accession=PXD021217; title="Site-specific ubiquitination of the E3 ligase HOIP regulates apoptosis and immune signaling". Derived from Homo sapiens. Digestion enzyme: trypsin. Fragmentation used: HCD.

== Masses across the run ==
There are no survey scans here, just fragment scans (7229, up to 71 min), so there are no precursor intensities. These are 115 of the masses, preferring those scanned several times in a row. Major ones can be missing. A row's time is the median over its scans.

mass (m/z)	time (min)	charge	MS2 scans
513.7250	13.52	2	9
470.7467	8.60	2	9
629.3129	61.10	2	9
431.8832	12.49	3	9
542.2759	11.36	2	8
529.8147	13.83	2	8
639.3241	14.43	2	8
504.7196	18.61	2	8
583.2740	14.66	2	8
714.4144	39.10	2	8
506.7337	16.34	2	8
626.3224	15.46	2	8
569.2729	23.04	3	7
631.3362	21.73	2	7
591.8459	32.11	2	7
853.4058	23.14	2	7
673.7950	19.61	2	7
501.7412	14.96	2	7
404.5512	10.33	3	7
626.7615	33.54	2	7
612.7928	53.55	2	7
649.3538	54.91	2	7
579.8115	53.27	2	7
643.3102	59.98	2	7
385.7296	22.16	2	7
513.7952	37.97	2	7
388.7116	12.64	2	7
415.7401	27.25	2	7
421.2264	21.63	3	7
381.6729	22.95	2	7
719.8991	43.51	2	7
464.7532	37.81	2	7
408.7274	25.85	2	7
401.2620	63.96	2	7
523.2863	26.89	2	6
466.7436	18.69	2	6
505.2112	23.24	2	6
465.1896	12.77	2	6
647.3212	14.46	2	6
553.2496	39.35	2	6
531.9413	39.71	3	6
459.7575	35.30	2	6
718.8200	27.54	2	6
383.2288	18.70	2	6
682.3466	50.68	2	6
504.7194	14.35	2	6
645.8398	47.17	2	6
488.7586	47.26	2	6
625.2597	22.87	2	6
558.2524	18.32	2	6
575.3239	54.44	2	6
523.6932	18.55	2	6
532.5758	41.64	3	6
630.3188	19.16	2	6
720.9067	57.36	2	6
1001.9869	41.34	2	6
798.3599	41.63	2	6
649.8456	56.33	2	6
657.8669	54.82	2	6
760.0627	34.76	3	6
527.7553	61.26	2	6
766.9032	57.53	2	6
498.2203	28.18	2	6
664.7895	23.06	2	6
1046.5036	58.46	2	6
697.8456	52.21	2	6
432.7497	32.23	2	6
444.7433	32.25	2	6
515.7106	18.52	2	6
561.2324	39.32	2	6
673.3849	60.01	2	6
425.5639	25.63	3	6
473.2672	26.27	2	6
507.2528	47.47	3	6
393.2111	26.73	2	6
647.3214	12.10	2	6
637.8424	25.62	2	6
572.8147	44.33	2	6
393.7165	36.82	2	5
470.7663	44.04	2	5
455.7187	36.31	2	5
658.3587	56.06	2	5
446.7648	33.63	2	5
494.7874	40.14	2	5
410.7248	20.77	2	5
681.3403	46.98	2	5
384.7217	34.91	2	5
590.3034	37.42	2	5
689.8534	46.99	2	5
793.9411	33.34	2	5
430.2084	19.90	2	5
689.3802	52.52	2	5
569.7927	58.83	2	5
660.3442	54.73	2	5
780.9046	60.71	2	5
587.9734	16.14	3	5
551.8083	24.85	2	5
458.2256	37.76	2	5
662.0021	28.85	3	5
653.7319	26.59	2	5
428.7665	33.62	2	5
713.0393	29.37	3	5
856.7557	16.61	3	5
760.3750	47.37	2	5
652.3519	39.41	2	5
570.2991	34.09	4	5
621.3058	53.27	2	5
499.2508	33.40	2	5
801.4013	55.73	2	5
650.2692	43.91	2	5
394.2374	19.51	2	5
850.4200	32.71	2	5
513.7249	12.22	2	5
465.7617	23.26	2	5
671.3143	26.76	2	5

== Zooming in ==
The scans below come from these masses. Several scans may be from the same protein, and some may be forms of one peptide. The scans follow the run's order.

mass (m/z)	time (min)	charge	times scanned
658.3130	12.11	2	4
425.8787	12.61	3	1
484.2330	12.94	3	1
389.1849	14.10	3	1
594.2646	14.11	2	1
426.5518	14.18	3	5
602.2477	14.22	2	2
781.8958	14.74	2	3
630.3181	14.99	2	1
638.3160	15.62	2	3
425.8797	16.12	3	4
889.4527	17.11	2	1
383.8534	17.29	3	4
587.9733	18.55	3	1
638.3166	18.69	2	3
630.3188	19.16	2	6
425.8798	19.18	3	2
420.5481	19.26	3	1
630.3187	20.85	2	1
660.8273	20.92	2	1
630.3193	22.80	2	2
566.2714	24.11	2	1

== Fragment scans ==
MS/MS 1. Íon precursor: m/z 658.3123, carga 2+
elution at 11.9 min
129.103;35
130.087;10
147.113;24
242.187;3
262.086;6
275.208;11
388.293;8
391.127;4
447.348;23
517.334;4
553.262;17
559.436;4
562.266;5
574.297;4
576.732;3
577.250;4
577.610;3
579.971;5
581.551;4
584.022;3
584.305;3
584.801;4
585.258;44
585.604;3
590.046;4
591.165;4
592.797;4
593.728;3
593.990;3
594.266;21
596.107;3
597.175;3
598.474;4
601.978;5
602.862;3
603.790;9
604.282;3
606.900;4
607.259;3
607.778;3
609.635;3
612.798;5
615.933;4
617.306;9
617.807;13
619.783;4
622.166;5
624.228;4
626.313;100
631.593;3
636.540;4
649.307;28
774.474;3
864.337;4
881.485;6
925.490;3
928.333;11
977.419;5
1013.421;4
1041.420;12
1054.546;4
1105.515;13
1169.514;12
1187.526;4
Proposed peptides:
  M[Oxidation]NEEKEELKK and a sodium ion in place of a proton (+21.982 Da), position not fixed by the fragments (90%)
Source protein: TNFAIP3-interacting protein 1 (TNIP1, Q15025)
Peaks accounted for: 129.103 y1-H2O; 130.087 y1-NH3; 147.113 y1; 262.086 b2; 275.208 y2; 388.293 y3; 391.127 b3; 517.334 y4; 584.801 y9++; 585.258 b9++; 626.313 precursor-CH4SO++; 649.307 precursor-H2O++; 864.337 b7-CH4SO; 925.490 y7; 928.333 b7; 977.419 b8-CH4SO; 1013.421 a8; 1041.420 b8; 1054.546 y8; 1105.515 b9-CH4SO; 1169.514 b9

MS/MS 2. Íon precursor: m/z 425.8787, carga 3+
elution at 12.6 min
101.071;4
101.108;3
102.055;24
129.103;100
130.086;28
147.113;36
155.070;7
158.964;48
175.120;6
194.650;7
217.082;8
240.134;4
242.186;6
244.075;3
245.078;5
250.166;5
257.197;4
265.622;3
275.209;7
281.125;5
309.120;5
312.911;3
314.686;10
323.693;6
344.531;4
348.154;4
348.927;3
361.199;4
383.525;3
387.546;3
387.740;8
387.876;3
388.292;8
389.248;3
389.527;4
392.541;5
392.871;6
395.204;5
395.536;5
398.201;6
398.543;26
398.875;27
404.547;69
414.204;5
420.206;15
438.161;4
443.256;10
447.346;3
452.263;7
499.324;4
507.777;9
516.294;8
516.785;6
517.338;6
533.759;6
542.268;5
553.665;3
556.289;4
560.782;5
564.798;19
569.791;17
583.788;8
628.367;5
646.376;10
Proposed peptides:
  M[Oxidation]NEE[Dehydrated]KEELKK (45%)
  M[Oxidation]NE[Dehydrated]EKEELKK (40%)
Same sequence; the site is what is uncertain.
Source protein: TNFAIP3-interacting protein 1 (TNIP1, Q15025)
Peaks accounted for, assuming the first: 101.108 imm(K); 102.055 imm(E); 129.103 y1-H2O; 130.086 y1-NH3; 147.113 y1; 194.650 y3++; 244.075 b2-H2O; 250.166 y4-H2O++; 257.197 y2-H2O; 275.209 y2; 314.686 y5-H2O++; 323.693 y5++; 387.740 y6++; 388.292 y3; 404.547 precursor-CH4SO+++; 420.206 precursor-NH3+++; 438.161 b4-CH4SO; 443.256 y7++; 499.324 y4-H2O; 507.777 y8++; 517.338 y4; 556.289 y9-NH3++; 564.798 y9++; 628.367 y5-H2O; 646.376 y5

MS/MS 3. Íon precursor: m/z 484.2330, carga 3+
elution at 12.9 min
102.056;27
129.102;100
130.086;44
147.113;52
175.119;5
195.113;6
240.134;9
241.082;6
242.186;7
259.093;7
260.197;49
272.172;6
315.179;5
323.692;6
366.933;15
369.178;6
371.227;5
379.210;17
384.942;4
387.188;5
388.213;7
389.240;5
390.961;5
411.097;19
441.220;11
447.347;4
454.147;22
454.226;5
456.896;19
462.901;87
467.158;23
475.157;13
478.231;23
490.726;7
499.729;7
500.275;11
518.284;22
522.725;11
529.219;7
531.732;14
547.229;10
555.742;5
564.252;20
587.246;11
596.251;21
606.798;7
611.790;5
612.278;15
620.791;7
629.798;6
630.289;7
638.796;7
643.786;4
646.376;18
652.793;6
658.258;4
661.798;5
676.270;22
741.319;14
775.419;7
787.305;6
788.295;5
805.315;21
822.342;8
Proposed peptides:
  ERM[Oxidation]NEEKEELK (99%)
Source protein: TNFAIP3-interacting protein 1 (TNIP1, Q15025)
Peaks accounted for: 102.056 a1; 129.102 y1-H2O; 130.086 y1-NH3; 147.113 y1; 241.082 internal EE-H2O; 242.186 y2-H2O; 259.093 internal EE; 260.197 y2; 315.179 y5-NH3++; 323.692 y5++; 369.178 internal EEK-H2O; 371.227 y3-H2O; 379.210 y6-H2O++; 387.188 internal EEK; 388.213 y6++; 389.240 y3; 441.220 y10+++; 462.901 precursor-CH4SO+++; 478.231 precursor-H2O+++; 500.275 y4-H2O; 518.284 y4; 522.725 b8-H2O++; 529.219 b4-H2O; 531.732 b8++; 547.229 b4; 587.246 b9-H2O++; 596.251 b9++; 612.278 b5-CH4SO; 643.786 b10-H2O++; 646.376 y5; 652.793 b10++; 658.258 b5-H2O; 676.270 b5; 741.319 b6-CH4SO; 775.419 y6; 787.305 b6-H2O; 788.295 b6-NH3; 805.315 b6

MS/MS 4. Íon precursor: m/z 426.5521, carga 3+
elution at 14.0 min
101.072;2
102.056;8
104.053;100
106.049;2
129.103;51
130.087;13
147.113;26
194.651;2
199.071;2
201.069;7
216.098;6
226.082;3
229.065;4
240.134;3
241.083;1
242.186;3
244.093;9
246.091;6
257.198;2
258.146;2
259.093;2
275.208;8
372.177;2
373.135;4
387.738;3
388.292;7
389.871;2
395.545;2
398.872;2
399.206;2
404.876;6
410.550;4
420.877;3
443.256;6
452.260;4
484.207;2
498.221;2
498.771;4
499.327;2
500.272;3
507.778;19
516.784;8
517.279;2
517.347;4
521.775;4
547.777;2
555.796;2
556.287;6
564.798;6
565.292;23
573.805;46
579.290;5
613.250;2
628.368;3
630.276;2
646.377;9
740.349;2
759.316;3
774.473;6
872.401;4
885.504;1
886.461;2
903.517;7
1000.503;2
Compared with scan 1, this peptide measures about 37.98 Da lighter. Shared peaks include that scan's y1, y2 and y3.
Proposed peptides:
  MNEEKEELKK (99%)
Source protein: TNFAIP3-interacting protein 1 (TNIP1, Q15025)
Peaks accounted for: 102.056 imm(E); 104.053 imm(M); 129.103 y1-H2O; 130.087 y1-NH3; 147.113 y1; 194.651 y3++; 216.098 internal NE-CO; 226.082 internal NE-H2O; 229.065 b2-NH3; 240.134 internal EK-H2O; 241.083 internal EE-H2O; 242.186 internal LK; 244.093 internal NE; 246.091 b2; 257.198 y2-H2O; 258.146 internal EK; 259.093 internal EE; 275.208 y2; 372.177 internal EEL; 373.135 internal NEE; 387.738 y6++; 388.292 y3; 420.877 precursor-NH3+++; 443.256 y7-H2O++; 452.260 y7++; 499.327 y4-H2O; 500.272 internal KEEL; 507.778 y8-H2O++; 516.784 y8++; 564.798 y9-H2O++; 565.292 y9-NH3++; 573.805 y9++; 628.368 y5-H2O; 646.377 y5; 774.473 y6; 885.504 y7-H2O; 903.517 y7

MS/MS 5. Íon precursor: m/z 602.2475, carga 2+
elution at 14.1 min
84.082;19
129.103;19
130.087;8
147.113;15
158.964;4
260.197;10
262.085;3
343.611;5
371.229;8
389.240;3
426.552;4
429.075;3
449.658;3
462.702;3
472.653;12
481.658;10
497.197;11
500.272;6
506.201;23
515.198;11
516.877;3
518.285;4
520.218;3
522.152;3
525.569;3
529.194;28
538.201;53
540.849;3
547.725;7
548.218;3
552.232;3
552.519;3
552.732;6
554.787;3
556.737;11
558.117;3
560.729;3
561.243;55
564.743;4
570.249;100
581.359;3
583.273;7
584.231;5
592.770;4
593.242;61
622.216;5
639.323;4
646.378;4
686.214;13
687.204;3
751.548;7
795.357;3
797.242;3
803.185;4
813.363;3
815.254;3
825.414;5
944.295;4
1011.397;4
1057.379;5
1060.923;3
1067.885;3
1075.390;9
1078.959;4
Relative to scan 3, the neutral mass is about 247.20 Da lighter. Shared peaks include that scan's y1, y2, y3, y4 and y5. Moved by the same mass, divided by the ion's charge: scan 3's b6 to 558.117 (b4 here), b9++ to 472.653 (b7++ here), b10++ to 529.194 (b8++ here).
Proposed peptides:
  M[Oxidation]NEEKEELK with a calcium ion in place of two protons (+37.947 Da); the site is not settled (90%)
Source protein: TNFAIP3-interacting protein 1 (TNIP1, Q15025)
Peaks accounted for: 84.082 imm(K-NH3); 129.103 y1-H2O; 130.087 y1-NH3; 147.113 y1; 260.197 y2; 262.085 b2; 343.611 b5++; 371.229 y3-H2O; 389.240 y3; 462.702 y7-H2O++; 472.653 b7++; 500.272 y4-H2O; 518.285 y4; 520.218 y8-NH3++; 529.194 b8++; 558.117 b4; 570.249 precursor-CH4SO++; 593.242 precursor-H2O++; 622.216 b5-CH4SO; 646.378 y5; 686.214 b5; 795.357 y6-H2O; 797.242 b6-H2O; 813.363 y6; 815.254 b6; 944.295 b7; 1057.379 b8

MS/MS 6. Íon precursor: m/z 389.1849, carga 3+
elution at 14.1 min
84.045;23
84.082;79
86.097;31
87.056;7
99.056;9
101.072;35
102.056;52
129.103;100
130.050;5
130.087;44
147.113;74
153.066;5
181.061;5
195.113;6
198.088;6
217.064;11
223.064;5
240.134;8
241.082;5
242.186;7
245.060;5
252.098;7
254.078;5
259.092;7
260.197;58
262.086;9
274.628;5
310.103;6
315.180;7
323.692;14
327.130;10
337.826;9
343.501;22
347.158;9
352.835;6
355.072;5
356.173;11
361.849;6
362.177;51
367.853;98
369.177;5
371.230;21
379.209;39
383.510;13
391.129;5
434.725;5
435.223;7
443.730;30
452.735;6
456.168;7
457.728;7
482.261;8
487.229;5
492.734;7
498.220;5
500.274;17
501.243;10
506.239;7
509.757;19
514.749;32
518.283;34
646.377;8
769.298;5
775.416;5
Against scan 5, the neutral mass is about 37.95 Da lighter. Recurring here: scan 5's b2, y1, y2, y4 and y5. Shifted by that mass: scan 5's y6 to 775.416.
Proposed peptides:
  M[Oxidation]NEEKEELK (99%)
Source protein: TNFAIP3-interacting protein 1 (TNIP1, Q15025)
Peaks accounted for: 84.045 imm(E-H2O); 84.082 imm(K-NH3); 86.097 imm(L/I); 87.056 imm(N); 102.056 imm(E); 129.103 y1-H2O; 130.087 y1-NH3; 147.113 y1; 198.088 b2-CH4SO; 242.186 y2-H2O; 245.060 b2-NH3; 260.197 y2; 262.086 b2; 315.180 y5-NH3++; 323.692 y5++; 327.130 b3-CH4SO; 367.853 precursor-CH4SO+++; 371.230 y3-H2O; 379.209 y6-H2O++; 383.510 precursor-NH3+++; 391.129 b3; 443.730 y7-H2O++; 452.735 y7++; 500.274 y4-H2O; 501.243 y8-NH3++; 509.757 y8++; 518.283 y4; 646.377 y5; 775.416 y6

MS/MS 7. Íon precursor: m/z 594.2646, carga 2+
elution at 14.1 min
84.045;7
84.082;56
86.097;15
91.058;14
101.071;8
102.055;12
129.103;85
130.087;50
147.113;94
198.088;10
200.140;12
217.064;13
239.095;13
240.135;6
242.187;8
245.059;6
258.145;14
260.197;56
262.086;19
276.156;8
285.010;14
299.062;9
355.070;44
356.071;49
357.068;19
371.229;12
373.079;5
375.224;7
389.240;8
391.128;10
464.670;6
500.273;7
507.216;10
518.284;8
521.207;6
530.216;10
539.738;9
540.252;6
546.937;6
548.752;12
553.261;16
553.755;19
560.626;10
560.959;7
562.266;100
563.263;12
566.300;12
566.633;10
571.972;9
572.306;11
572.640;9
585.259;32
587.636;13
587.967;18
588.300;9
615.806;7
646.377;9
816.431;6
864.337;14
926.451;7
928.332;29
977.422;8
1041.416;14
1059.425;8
Against scan 6, the neutral mass is about 21.98 Da heavier. Recurring here: that scan's b2, b3, y1, y2, y4 and y5.
Proposed peptides:
  M[Oxidation]NEEKEELK with a sodium ion in place of a proton (+21.982 Da); the site is not settled (90%)
Source protein: TNFAIP3-interacting protein 1 (TNIP1, Q15025)
Peaks accounted for: 84.045 imm(E-H2O); 84.082 imm(K-NH3); 86.097 imm(L/I); 102.055 imm(E); 129.103 y1-H2O; 130.087 y1-NH3; 147.113 y1; 198.088 b2-CH4SO; 242.187 y2-H2O; 245.059 b2-NH3; 260.197 y2; 262.086 b2; 371.229 y3-H2O; 389.240 y3; 391.128 b3; 464.670 b7++; 500.273 y4-H2O; 518.284 y4; 521.207 b8++; 562.266 precursor-CH4SO++; 585.259 precursor-H2O++; 646.377 y5; 864.337 b7-CH4SO; 926.451 y7; 928.332 b7; 977.422 b8-CH4SO; 1041.416 b8

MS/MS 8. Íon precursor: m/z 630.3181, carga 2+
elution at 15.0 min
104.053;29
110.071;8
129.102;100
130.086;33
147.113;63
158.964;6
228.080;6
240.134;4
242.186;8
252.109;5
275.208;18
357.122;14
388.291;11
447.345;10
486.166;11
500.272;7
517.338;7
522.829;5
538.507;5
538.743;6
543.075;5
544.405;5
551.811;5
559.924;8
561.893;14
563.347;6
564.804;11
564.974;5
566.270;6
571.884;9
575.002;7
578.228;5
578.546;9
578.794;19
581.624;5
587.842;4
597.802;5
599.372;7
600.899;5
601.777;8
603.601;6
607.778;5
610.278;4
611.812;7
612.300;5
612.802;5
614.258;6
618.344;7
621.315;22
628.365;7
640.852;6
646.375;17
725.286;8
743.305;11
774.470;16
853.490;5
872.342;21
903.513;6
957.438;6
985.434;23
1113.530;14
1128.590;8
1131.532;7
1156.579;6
Compared with scan 4, the neutral mass is about 18.01 Da lighter. The peaks in common include that scan's y1, y2, y3, y5, y6 and y7. Shifted by that mass, divided by the ion's charge: that scan's y9++ to 564.804.
Proposed peptides:
  MNE[Dehydrated]EKEELKK (65%)
Source protein: TNFAIP3-interacting protein 1 (TNIP1, Q15025), if the peptide is right
Peaks accounted for: 104.053 imm(M); 129.102 y1-H2O; 130.086 y1-NH3; 147.113 y1; 228.080 b2-H2O; 242.186 internal LK; 275.208 y2; 357.122 b3; 388.291 y3; 486.166 b4; 500.272 internal KEEL; 517.338 y4; 564.804 y9++; 614.258 b5; 621.315 precursor-H2O++; 628.365 y5-H2O; 646.375 y5; 725.286 b6-H2O; 743.305 b6; 774.470 y6; 872.342 b7; 903.513 y7; 957.438 a8; 985.434 b8; 1113.530 b9; 1128.590 y9

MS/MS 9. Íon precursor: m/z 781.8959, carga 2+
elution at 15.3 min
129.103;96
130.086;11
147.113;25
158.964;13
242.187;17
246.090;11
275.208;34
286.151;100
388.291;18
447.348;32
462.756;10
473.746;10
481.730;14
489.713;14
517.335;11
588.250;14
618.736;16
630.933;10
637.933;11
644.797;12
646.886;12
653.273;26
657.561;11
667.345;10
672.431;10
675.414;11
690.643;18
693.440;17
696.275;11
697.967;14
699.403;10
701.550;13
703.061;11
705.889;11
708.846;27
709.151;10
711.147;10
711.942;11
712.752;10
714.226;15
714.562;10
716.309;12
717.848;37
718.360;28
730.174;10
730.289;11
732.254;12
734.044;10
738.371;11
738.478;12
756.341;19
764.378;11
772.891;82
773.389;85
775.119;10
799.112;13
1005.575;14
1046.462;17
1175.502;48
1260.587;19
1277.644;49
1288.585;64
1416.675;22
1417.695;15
Against scan 4, the neutral mass is about 285.14 Da heavier. The peaks in common include scan 4's y1, y2 and y3.
Proposed peptides:
  ERMNEEKEELKK (90%)
Source protein: TNFAIP3-interacting protein 1 (TNIP1, Q15025)
Peaks accounted for: 129.103 y1-H2O; 130.086 y1-NH3; 147.113 y1; 242.187 internal LK; 246.090 internal MN; 275.208 y2; 286.151 b2; 388.291 y3; 517.335 y4; 588.250 b9++; 644.797 b10++; 708.846 b11++; 772.891 precursor-H2O++; 773.389 precursor-NH3++; 1046.462 b8; 1175.502 b9; 1260.587 a10; 1277.644 y10; 1288.585 b10; 1416.675 b11

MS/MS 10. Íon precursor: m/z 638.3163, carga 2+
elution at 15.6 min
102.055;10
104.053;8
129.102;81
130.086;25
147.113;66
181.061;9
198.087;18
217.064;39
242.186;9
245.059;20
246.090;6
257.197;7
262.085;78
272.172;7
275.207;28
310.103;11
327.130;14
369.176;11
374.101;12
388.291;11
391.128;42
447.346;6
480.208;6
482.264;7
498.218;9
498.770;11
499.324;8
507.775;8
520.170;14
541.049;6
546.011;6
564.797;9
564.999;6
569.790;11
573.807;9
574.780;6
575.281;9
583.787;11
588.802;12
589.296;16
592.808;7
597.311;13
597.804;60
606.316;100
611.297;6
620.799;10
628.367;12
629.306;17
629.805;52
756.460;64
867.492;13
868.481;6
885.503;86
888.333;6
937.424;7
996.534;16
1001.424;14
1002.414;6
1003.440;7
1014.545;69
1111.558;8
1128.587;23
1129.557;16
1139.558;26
Against scan 4, the neutral mass is about 2.02 Da lighter. Shared peaks include that scan's y1, y2 and y3.
Proposed peptides:
  M[Oxidation]NEEKEE[Dehydrated]LKK (70%)
  M[Oxidation]NEEKE[Dehydrated]ELKK (20%)
Same sequence; the site is what is uncertain.
Source protein: TNFAIP3-interacting protein 1 (TNIP1, Q15025)
Peaks accounted for, assuming the first: 102.055 imm(E); 104.053 imm(M); 129.102 y1-H2O; 130.086 y1-NH3; 147.113 y1; 198.087 b2-CH4SO; 242.186 internal LK; 245.059 b2-NH3; 257.197 y2-H2O; 262.085 b2; 275.207 y2; 327.130 b3-CH4SO; 369.176 internal KEE[Dehydrated]; 374.101 b3-NH3; 388.291 y3; 391.128 b3; 482.264 internal KEE[Dehydrated]L; 498.218 internal EKEE[Dehydrated]; 498.770 y8-H2O++; 499.324 y4; 507.775 y8++; 520.170 b4; 564.797 y9++; 606.316 precursor-CH4SO++; 628.367 y5; 629.306 precursor-H2O++; 629.805 precursor-NH3++; 756.460 y6; 867.492 y7-H2O; 868.481 y7-NH3; 885.503 y7; 888.333 b7; 937.424 b8-CH4SO; 996.534 y8-H2O; 1001.424 b8; 1014.545 y8; 1111.558 y9-NH3; 1128.587 y9

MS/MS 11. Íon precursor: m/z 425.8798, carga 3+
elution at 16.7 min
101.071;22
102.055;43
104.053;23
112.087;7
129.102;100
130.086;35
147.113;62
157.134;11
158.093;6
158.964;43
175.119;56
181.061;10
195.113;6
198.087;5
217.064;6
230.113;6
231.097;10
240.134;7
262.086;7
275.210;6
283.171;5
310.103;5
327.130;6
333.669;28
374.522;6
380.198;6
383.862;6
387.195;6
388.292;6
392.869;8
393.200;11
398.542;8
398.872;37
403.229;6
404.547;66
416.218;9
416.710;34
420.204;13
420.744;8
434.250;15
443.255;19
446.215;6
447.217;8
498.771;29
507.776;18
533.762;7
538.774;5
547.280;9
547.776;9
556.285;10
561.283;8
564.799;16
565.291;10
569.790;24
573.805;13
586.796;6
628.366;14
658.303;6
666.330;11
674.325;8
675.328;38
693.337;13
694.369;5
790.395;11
Proposed peptides:
  M[Oxidation]NEEKE[Dehydrated]ELKK (40%)
  M[Oxidation]NEEKEE[Dehydrated]LKK (40%)
  M[Oxidation]NEE[Dehydrated]KEELKK (10%)
Same sequence; the site is what is uncertain.
Source protein: TNFAIP3-interacting protein 1 (TNIP1, Q15025)
Peaks accounted for, assuming the first: 102.055 imm(E); 104.053 imm(M); 129.102 y1-H2O; 130.086 y1-NH3; 147.113 y1; 198.087 b2-CH4SO; 262.086 b2; 275.210 y2; 327.130 b3-CH4SO; 388.292 y3; 404.547 precursor-CH4SO+++; 420.204 precursor-NH3+++; 434.250 y7-H2O++; 443.255 y7++; 498.771 y8-H2O++; 507.776 y8++; 556.285 y9-NH3++; 564.799 y9++; 628.366 y5

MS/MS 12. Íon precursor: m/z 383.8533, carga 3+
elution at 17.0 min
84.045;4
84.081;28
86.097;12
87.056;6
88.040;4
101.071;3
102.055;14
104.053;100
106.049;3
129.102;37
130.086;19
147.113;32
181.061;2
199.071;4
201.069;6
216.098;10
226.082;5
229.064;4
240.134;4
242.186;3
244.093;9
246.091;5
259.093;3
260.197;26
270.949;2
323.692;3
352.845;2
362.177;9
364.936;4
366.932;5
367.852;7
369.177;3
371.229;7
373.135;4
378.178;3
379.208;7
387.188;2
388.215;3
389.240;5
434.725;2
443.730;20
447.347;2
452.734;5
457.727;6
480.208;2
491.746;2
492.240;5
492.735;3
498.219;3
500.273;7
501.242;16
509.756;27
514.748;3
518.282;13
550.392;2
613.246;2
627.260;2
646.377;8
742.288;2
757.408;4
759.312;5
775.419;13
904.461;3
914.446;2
Compared with scan 6, the neutral mass is about 15.99 Da lighter. Recurring here: that scan's y1, y2, y4, y5, y5++, y6, y7++ and y8++. Moved by the same mass: scan 6's b2 to 246.091.
Proposed peptides:
  MNEEKEELK (99%)
Source protein: TNFAIP3-interacting protein 1 (TNIP1, Q15025)
Peaks accounted for: 84.045 imm(E-H2O); 84.081 imm(K-NH3); 86.097 imm(L/I); 87.056 imm(N); 102.055 imm(E); 104.053 imm(M); 129.102 y1-H2O; 130.086 y1-NH3; 147.113 y1; 216.098 internal NE-CO; 226.082 internal NE-H2O; 229.064 b2-NH3; 242.186 y2-H2O; 244.093 internal NE; 246.091 b2; 259.093 internal EE; 260.197 y2; 323.692 y5++; 369.177 internal EEK-H2O; 371.229 y3-H2O; 373.135 internal NEE; 378.178 precursor-NH3+++; 379.208 y6-H2O++; 387.188 internal EEK; 388.215 y6++; 389.240 y3; 443.730 y7-H2O++; 452.734 y7++; 500.273 y4-H2O; 501.242 y8-NH3++; 509.756 y8++; 518.282 y4; 646.377 y5; 757.408 y6-H2O; 775.419 y6; 904.461 y7

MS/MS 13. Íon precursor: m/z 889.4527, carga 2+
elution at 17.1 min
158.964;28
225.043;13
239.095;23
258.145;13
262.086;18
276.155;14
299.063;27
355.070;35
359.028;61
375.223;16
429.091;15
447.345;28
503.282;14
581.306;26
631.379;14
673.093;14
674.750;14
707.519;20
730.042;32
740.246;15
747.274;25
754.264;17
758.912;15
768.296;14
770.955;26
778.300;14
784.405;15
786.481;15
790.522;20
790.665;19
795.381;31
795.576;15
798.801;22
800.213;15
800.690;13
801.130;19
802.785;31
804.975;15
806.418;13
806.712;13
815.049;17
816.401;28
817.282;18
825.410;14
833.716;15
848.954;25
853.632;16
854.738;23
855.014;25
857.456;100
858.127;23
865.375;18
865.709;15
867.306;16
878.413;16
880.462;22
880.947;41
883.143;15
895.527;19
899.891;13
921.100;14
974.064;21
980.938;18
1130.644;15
Compared with scan 6, this peptide measures about 612.36 Da heavier. Shared peaks include that scan's b2. Shifted by that mass, divided by the ion's charge: scan 6's y4 to 1130.644 (y9 here), y7++ to 758.912 (y12++ here).
Proposed peptides:
  M[Oxidation]NEEKEELKKQVEK (99%)
Source protein: TNFAIP3-interacting protein 1 (TNIP1, Q15025)
Peaks accounted for: 258.145 y2-H2O; 262.086 b2; 276.155 y2; 375.223 y3; 503.282 y4; 631.379 y5; 758.912 y12++; 816.401 b13++; 857.456 precursor-CH4SO++; 880.947 precursor-NH3++; 1130.644 y9

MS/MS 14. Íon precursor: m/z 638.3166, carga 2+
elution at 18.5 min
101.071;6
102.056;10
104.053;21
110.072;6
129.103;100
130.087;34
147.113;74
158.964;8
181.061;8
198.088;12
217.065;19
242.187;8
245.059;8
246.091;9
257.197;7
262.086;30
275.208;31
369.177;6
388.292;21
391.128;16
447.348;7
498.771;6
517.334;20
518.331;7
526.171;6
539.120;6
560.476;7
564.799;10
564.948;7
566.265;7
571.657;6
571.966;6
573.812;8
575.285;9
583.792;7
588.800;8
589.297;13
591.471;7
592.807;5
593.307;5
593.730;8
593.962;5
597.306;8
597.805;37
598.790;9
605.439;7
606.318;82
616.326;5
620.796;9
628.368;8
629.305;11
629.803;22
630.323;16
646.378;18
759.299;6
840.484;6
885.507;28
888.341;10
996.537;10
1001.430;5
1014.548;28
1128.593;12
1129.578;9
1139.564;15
Relative to scan 4, the neutral mass is about 2.02 Da lighter. The peaks in common include scan 4's y1, y2, y3 and y5.
Proposed peptides:
  M[Oxidation]NEE[Dehydrated]KEELKK (80%)
  M[Oxidation]NEEKE[Dehydrated]ELKK (5%)
Same sequence; the site is what is uncertain.
Source protein: TNFAIP3-interacting protein 1 (TNIP1, Q15025)
Peaks accounted for, assuming the first: 102.056 imm(E); 104.053 imm(M); 129.103 y1-H2O; 130.087 y1-NH3; 147.113 y1; 198.088 b2-CH4SO; 242.187 internal LK; 245.059 b2-NH3; 257.197 y2-H2O; 262.086 b2; 275.208 y2; 369.177 internal EE[Dehydrated]K; 388.292 y3; 391.128 b3; 498.771 y8-H2O++; 517.334 y4; 564.799 y9++; 606.318 precursor-CH4SO++; 628.368 y5-H2O; 629.305 precursor-H2O++; 629.803 precursor-NH3++; 646.378 y5; 759.299 b6; 885.507 y7; 888.341 b7; 996.537 y8-H2O; 1001.430 b8; 1014.548 y8; 1128.593 y9

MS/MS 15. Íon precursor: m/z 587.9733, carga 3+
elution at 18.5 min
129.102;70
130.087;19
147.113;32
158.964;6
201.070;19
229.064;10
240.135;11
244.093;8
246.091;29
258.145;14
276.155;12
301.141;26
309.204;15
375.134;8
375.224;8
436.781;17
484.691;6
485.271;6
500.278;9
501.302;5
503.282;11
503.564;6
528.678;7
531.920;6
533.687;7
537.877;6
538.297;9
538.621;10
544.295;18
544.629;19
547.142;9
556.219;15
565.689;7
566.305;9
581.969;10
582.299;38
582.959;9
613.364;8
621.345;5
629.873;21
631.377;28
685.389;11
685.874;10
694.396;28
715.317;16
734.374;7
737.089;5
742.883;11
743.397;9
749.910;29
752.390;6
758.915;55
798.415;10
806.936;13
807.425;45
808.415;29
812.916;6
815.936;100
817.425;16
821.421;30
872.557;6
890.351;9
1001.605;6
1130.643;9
Compared with scan 13, the neutral mass is about 15.99 Da lighter. The peaks in common include scan 13's y2, y3, y4, y5, y9 and y12++. Moved by the same mass: that scan's b2 to 246.091.
Proposed peptides:
  MNEEKEELKKQVEK (99%)
Source protein: TNFAIP3-interacting protein 1 (TNIP1, Q15025)
Peaks accounted for: 129.102 y1-H2O; 130.087 y1-NH3; 147.113 y1; 229.064 b2-NH3; 244.093 internal NE; 246.091 b2; 258.145 y2-H2O; 276.155 y2; 375.134 b3; 375.224 y3; 436.781 y7++; 485.271 y4-H2O; 501.302 y8++; 503.282 y4; 544.295 y13+++; 544.629 y13+++ isotope; 581.969 precursor-H2O+++; 582.299 precursor-NH3+++; 613.364 y5-H2O; 629.873 y10++; 631.377 y5; 685.389 y11-H2O++; 685.874 y11-NH3++; 694.396 y11++; 749.910 y12-H2O++; 758.915 y12++; 806.936 y13-H2O++; 807.425 y13-NH3++; 815.936 y13++; 872.557 y7; 890.351 b7; 1001.605 y8; 1130.643 y9

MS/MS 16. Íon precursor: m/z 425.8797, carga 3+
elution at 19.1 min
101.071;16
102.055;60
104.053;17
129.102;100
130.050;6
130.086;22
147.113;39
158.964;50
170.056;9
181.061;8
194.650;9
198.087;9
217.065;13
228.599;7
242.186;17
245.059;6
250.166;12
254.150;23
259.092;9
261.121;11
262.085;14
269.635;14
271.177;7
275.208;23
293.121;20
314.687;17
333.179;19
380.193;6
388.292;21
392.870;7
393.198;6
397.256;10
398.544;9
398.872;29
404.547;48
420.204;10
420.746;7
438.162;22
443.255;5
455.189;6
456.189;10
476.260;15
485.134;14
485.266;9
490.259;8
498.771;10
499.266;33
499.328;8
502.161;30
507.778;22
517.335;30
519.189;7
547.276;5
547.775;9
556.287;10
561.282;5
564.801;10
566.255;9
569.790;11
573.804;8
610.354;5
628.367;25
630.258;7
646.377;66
Compared with scan 4, this peptide measures about 2.02 Da lighter. Recurring here: scan 4's y1, y2, y3, y3++ and y5.
Proposed peptides:
  M[Oxidation]NEE[Dehydrated]KEELKK (55%)
  M[Oxidation]NEEKE[Dehydrated]ELKK (20%)
  M[Oxidation]NE[Dehydrated]EKEELKK (10%)
  M[Oxidation]NEEKEE[Dehydrated]LKK (5%)
Same sequence; the site is what is uncertain.
Source protein: TNFAIP3-interacting protein 1 (TNIP1, Q15025)
Peaks accounted for, assuming the first: 102.055 imm(E); 104.053 imm(M); 129.102 y1-H2O; 130.086 y1-NH3; 147.113 y1; 194.650 y3++; 198.087 b2-CH4SO; 242.186 internal LK; 245.059 b2-NH3; 250.166 y4-H2O++; 259.092 internal EE; 262.085 b2; 275.208 y2; 314.687 y5-H2O++; 388.292 y3; 404.547 precursor-CH4SO+++; 420.204 precursor-NH3+++; 438.162 b4-CH4SO; 443.255 y7++; 485.134 b4-NH3; 498.771 y8-H2O++; 499.266 y8-NH3++; 499.328 y4-H2O; 502.161 b4; 507.778 y8++; 517.335 y4; 556.287 y9-NH3++; 564.801 y9++; 566.255 b5-CH4SO; 628.367 y5-H2O; 630.258 b5; 646.377 y5

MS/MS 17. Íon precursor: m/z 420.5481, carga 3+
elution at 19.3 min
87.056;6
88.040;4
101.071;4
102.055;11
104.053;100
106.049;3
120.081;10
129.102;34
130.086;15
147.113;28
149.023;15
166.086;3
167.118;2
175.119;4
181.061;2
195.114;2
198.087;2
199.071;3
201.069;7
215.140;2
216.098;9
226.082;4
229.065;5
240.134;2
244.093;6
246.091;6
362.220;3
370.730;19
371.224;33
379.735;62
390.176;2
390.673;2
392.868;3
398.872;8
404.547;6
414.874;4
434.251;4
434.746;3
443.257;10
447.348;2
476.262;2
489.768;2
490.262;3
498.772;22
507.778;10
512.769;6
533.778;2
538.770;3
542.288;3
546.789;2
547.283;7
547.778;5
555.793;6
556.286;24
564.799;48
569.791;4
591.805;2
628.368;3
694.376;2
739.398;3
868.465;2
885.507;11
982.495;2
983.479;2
Proposed peptides:
  MNEE[Dehydrated]KEELKK (30%)
  MNEEKEE[Dehydrated]LKK (30%)
  MNEEKE[Dehydrated]ELKK (30%)
Same sequence; the site is what is uncertain.
Source protein: TNFAIP3-interacting protein 1 (TNIP1, Q15025)
Peaks accounted for, assuming the first: 87.056 imm(N); 102.055 imm(E); 104.053 imm(M); 129.102 y1-H2O; 130.086 y1-NH3; 147.113 y1; 216.098 internal NE-CO; 226.082 internal NE-H2O; 229.065 b2-NH3; 240.134 internal E[Dehydrated]K; 244.093 internal NE; 246.091 b2; 414.874 precursor-NH3+++; 434.251 y7-H2O++; 434.746 y7-NH3++; 443.257 y7++; 498.772 y8-H2O++; 507.778 y8++; 555.793 y9-H2O++; 556.286 y9-NH3++; 564.799 y9++; 628.368 y5-H2O; 885.507 y7

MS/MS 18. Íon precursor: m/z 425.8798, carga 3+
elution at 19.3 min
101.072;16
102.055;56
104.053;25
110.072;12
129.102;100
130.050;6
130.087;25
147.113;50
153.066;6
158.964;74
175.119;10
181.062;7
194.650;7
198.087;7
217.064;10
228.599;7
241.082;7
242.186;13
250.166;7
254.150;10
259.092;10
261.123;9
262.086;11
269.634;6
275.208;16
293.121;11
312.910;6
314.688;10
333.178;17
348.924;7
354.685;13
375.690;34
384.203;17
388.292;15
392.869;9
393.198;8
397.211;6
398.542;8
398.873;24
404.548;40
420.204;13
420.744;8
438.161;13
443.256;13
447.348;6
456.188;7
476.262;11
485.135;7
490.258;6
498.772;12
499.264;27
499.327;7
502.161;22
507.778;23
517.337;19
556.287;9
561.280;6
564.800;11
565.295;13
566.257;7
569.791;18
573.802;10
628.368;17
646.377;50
Against scan 4, this peptide measures about 2.02 Da lighter. Recurring here: that scan's y1, y2, y3, y3++ and y5.
Proposed peptides:
  M[Oxidation]NEE[Dehydrated]KEELKK (75%)
  M[Oxidation]NE[Dehydrated]EKEELKK (10%)
Same sequence; the site is what is uncertain.
Source protein: TNFAIP3-interacting protein 1 (TNIP1, Q15025)
Peaks accounted for, assuming the first: 102.055 imm(E); 104.053 imm(M); 129.102 y1-H2O; 130.087 y1-NH3; 147.113 y1; 194.650 y3++; 198.087 b2-CH4SO; 250.166 y4-H2O++; 262.086 b2; 275.208 y2; 314.688 y5-H2O++; 388.292 y3; 404.548 precursor-CH4SO+++; 420.204 precursor-NH3+++; 438.161 b4-CH4SO; 443.256 y7++; 485.135 b4-NH3; 498.772 y8-H2O++; 499.264 y8-NH3++; 499.327 y4-H2O; 502.161 b4; 507.778 y8++; 517.337 y4; 556.287 y9-NH3++; 564.800 y9++; 566.257 b5-CH4SO; 628.368 y5-H2O; 646.377 y5

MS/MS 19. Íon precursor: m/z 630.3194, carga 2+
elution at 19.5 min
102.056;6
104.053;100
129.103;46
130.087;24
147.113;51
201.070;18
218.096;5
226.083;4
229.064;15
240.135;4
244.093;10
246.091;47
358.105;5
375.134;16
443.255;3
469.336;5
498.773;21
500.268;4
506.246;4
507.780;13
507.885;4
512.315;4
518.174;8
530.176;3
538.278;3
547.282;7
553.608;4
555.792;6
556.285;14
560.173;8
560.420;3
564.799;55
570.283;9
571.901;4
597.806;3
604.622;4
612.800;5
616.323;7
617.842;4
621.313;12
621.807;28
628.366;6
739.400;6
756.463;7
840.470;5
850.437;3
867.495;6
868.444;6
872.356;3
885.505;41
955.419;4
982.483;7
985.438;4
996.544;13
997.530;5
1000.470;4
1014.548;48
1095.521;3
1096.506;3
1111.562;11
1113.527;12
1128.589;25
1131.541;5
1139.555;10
Proposed peptides:
  MNEEKEE[Dehydrated]LKK (45%)
  MNEEKE[Dehydrated]ELKK (40%)
Same sequence; the site is what is uncertain.
Source protein: TNFAIP3-interacting protein 1 (TNIP1, Q15025)
Peaks accounted for, assuming the first: 102.056 imm(E); 104.053 imm(M); 129.103 y1-H2O; 130.087 y1-NH3; 147.113 y1; 218.096 a2; 226.083 internal NE-H2O; 229.064 b2-NH3; 244.093 internal NE; 246.091 b2; 358.105 b3-NH3; 375.134 b3; 443.255 y7++; 498.773 y8-H2O++; 507.780 y8++; 555.792 y9-H2O++; 556.285 y9-NH3++; 564.799 y9++; 621.313 precursor-H2O++; 621.807 precursor-NH3++; 628.366 y5; 756.463 y6; 867.495 y7-H2O; 885.505 y7; 985.438 b8; 996.544 y8-H2O; 997.530 y8-NH3; 1014.548 y8; 1095.521 b9-H2O; 1096.506 b9-NH3; 1111.562 y9-NH3; 1113.527 b9; 1128.589 y9

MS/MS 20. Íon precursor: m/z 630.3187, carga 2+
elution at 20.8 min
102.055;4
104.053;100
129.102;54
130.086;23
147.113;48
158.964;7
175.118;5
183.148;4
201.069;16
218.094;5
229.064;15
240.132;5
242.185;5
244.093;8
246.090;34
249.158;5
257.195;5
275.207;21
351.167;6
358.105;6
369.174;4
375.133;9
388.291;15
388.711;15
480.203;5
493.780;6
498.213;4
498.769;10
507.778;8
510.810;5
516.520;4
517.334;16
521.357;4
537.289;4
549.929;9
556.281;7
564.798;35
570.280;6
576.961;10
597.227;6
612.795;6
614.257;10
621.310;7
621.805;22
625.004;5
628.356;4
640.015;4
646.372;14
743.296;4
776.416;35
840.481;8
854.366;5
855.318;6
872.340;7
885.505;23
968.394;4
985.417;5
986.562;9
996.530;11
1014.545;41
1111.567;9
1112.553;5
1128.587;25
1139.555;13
Relative to scan 4, the neutral mass is about 18.01 Da lighter. Shared peaks include that scan's b2, y1, y2, y3 and y5. Shifted by that mass, divided by the ion's charge: that scan's y7 to 885.505, y8++ to 507.778, y9++ to 564.798.
Proposed peptides:
  MNEE[Dehydrated]KEELKK (85%)
Source protein: TNFAIP3-interacting protein 1 (TNIP1, Q15025)
Peaks accounted for: 102.055 imm(E); 104.053 imm(M); 129.102 y1-H2O; 130.086 y1-NH3; 147.113 y1; 218.094 a2; 229.064 b2-NH3; 240.132 internal E[Dehydrated]K; 242.185 internal LK; 244.093 internal NE; 246.090 b2; 257.195 y2-H2O; 275.207 y2; 351.167 internal EE[Dehydrated]K-H2O; 358.105 b3-NH3; 369.174 internal EE[Dehydrated]K; 375.133 b3; 388.291 y3; 498.769 y8-H2O++; 507.778 y8++; 517.334 y4; 556.281 y9-NH3++; 564.798 y9++; 597.227 b5-NH3; 614.257 b5; 621.310 precursor-H2O++; 621.805 precursor-NH3++; 646.372 y5; 743.296 b6; 855.318 b7-NH3; 872.340 b7; 885.505 y7; 968.394 b8-NH3; 996.530 y8-H2O; 1014.545 y8; 1111.567 y9-NH3; 1128.587 y9

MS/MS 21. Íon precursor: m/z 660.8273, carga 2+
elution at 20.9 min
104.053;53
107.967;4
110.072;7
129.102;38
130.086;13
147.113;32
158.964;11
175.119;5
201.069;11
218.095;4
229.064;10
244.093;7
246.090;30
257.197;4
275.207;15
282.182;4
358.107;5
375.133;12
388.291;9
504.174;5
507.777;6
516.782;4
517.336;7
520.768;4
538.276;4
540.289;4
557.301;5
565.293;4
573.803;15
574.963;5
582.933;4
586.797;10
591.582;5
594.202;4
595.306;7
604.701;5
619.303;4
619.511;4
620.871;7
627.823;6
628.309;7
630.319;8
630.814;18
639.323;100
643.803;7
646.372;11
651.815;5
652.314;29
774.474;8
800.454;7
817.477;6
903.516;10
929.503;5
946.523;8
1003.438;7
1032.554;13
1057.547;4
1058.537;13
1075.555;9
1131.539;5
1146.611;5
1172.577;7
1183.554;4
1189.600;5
Against scan 4, this peptide measures about 43.01 Da heavier. Recurring here: that scan's b2, y1, y2, y3 and y5. Moved by the same mass, divided by the ion's charge: that scan's y6 to 817.477, y7 to 946.523, y9++ to 595.306.
Proposed peptides:
  MNEEK[Carbamyl]EELKK (90%)
Source protein: TNFAIP3-interacting protein 1 (TNIP1, Q15025)
Peaks accounted for: 104.053 imm(M); 129.102 y1-H2O; 130.086 y1-NH3; 147.113 y1; 218.095 a2; 229.064 b2-NH3; 244.093 internal NE; 246.090 b2; 257.197 y2-H2O; 275.207 y2; 358.107 b3-NH3; 375.133 b3; 388.291 y3; 504.174 b4; 517.336 y4; 586.797 y9-NH3++; 595.306 y9++; 646.372 y5; 651.815 precursor-H2O++; 652.314 precursor-NH3++; 800.454 y6-NH3; 817.477 y6; 929.503 y7-NH3; 946.523 y7; 1057.547 y8-H2O; 1058.537 y8-NH3; 1075.555 y8; 1172.577 y9-NH3; 1189.600 y9

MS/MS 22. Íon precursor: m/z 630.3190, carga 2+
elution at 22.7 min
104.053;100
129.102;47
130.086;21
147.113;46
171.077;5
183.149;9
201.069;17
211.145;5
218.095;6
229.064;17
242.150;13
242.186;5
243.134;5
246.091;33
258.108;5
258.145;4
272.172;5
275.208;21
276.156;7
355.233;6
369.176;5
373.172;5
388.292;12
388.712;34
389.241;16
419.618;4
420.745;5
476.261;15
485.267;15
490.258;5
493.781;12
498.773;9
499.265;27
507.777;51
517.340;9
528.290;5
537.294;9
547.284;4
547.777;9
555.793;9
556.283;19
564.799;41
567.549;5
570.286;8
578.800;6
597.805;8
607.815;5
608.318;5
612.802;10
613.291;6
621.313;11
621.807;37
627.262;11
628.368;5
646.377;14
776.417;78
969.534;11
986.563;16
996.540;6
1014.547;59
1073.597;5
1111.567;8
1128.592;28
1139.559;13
Proposed peptides:
  MNE[Dehydrated]EKEELKK (45%)
  MNEE[Dehydrated]KEELKK (45%)
Same sequence; the site is what is uncertain.
Source protein: TNFAIP3-interacting protein 1 (TNIP1, Q15025)
Peaks accounted for, assuming the first: 104.053 imm(M); 129.102 y1-H2O; 130.086 y1-NH3; 147.113 y1; 218.095 a2; 229.064 b2-NH3; 242.186 internal LK; 243.134 internal EL; 246.091 b2; 258.145 internal EK; 275.208 y2; 369.176 internal E[Dehydrated]EK; 388.292 y3; 498.773 y8-H2O++; 499.265 y8-NH3++; 507.777 y8++; 517.340 y4; 555.793 y9-H2O++; 556.283 y9-NH3++; 564.799 y9++; 621.313 precursor-H2O++; 621.807 precursor-NH3++; 628.368 y5-H2O; 646.377 y5; 996.540 y8-H2O; 1014.547 y8; 1111.567 y9-NH3; 1128.592 y9

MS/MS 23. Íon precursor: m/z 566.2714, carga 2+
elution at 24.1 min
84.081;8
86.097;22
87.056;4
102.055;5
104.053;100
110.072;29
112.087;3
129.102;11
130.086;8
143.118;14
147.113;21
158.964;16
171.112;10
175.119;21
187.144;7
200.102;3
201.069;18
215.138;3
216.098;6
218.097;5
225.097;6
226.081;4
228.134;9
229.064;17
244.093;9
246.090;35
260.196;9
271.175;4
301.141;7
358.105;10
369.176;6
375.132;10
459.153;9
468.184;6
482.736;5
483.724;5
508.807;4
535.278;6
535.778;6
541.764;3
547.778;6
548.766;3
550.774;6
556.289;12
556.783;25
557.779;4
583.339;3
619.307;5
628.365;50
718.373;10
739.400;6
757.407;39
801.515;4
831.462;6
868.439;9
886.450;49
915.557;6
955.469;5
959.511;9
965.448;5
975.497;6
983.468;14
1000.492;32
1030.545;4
Proposed peptides:
  MNEEKE[Dehydrated]ELK (35%)
  MNEEKEE[Dehydrated]LK (30%)
Same sequence; the site is what is uncertain.
Source protein: TNFAIP3-interacting protein 1 (TNIP1, Q15025), if the peptide is right
Peaks accounted for, assuming the first: 84.081 imm(K-NH3); 86.097 imm(L/I); 87.056 imm(N); 102.055 imm(E); 104.053 imm(M); 129.102 y1-H2O; 130.086 y1-NH3; 147.113 y1; 216.098 internal NE-CO; 218.097 a2; 226.081 internal NE-H2O; 229.064 b2-NH3; 244.093 internal NE; 246.090 b2; 260.196 y2; 358.105 b3-NH3; 369.176 internal EKE[Dehydrated]; 375.132 b3; 628.365 y5; 739.400 y6-H2O; 757.407 y6; 868.439 y7-H2O; 886.450 y7; 983.468 y8-NH3; 1000.492 y8

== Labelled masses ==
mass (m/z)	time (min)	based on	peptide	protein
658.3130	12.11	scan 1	M[Oxidation]NEEKEELKK, carrying a sodium ion in place of a proton (+21.982 Da) at an undetermined site	TNIP1
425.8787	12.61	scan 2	M[Oxidation]NEE[Dehydrated]KEELKK (site uncertain)	TNIP1
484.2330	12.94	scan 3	ERM[Oxidation]NEEKEELK	TNIP1
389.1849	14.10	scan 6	M[Oxidation]NEEKEELK	TNIP1
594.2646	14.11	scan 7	M[Oxidation]NEEKEELK with a sodium ion in place of a proton (+21.982 Da) (unlocalised)	TNIP1
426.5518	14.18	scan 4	MNEEKEELKK	TNIP1
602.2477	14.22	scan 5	M[Oxidation]NEEKEELK + a calcium ion in place of two protons (+37.947 Da) (site open)	TNIP1
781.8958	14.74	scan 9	ERMNEEKEELKK	TNIP1
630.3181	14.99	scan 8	MNE[Dehydrated]EKEELKK (uncertain)	TNIP1, if the peptide is right
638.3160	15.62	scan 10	M[Oxidation]NEEKEE[Dehydrated]LKK (site uncertain)	TNIP1
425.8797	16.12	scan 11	M[Oxidation]NEEKE[Dehydrated]ELKK (site uncertain)	TNIP1
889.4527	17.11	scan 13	M[Oxidation]NEEKEELKKQVEK	TNIP1
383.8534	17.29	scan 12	MNEEKEELK	TNIP1
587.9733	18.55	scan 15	MNEEKEELKKQVEK	TNIP1
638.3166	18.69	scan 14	M[Oxidation]NEE[Dehydrated]KEELKK (site uncertain)	TNIP1
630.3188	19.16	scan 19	MNEEKEE[Dehydrated]LKK (site uncertain)	TNIP1
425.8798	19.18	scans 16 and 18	M[Oxidation]NEE[Dehydrated]KEELKK (site uncertain)	TNIP1
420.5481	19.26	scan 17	MNEE[Dehydrated]KEELKK (site uncertain)	TNIP1
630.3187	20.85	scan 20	MNEE[Dehydrated]KEELKK	TNIP1
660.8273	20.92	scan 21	MNEEK[Carbamyl]EELKK	TNIP1
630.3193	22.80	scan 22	MNE[Dehydrated]EKEELKK (site uncertain)	TNIP1
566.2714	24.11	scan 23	MNEEKE[Dehydrated]ELK (only a guess)	TNIP1, if the peptide is right

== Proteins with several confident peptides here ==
- Scans 1, 2, 3, 4, 5, 6, 7, 9, 10, 11, 12, 13, 14, 15, 16, 17, 18, 19, 20, 21 and 22: 5 peptides of TNFAIP3-interacting protein 1 (TNIP1, Q15025). These scans cover residues 481-496 of its 636 residues. Scans 8 and 23 may belong here too.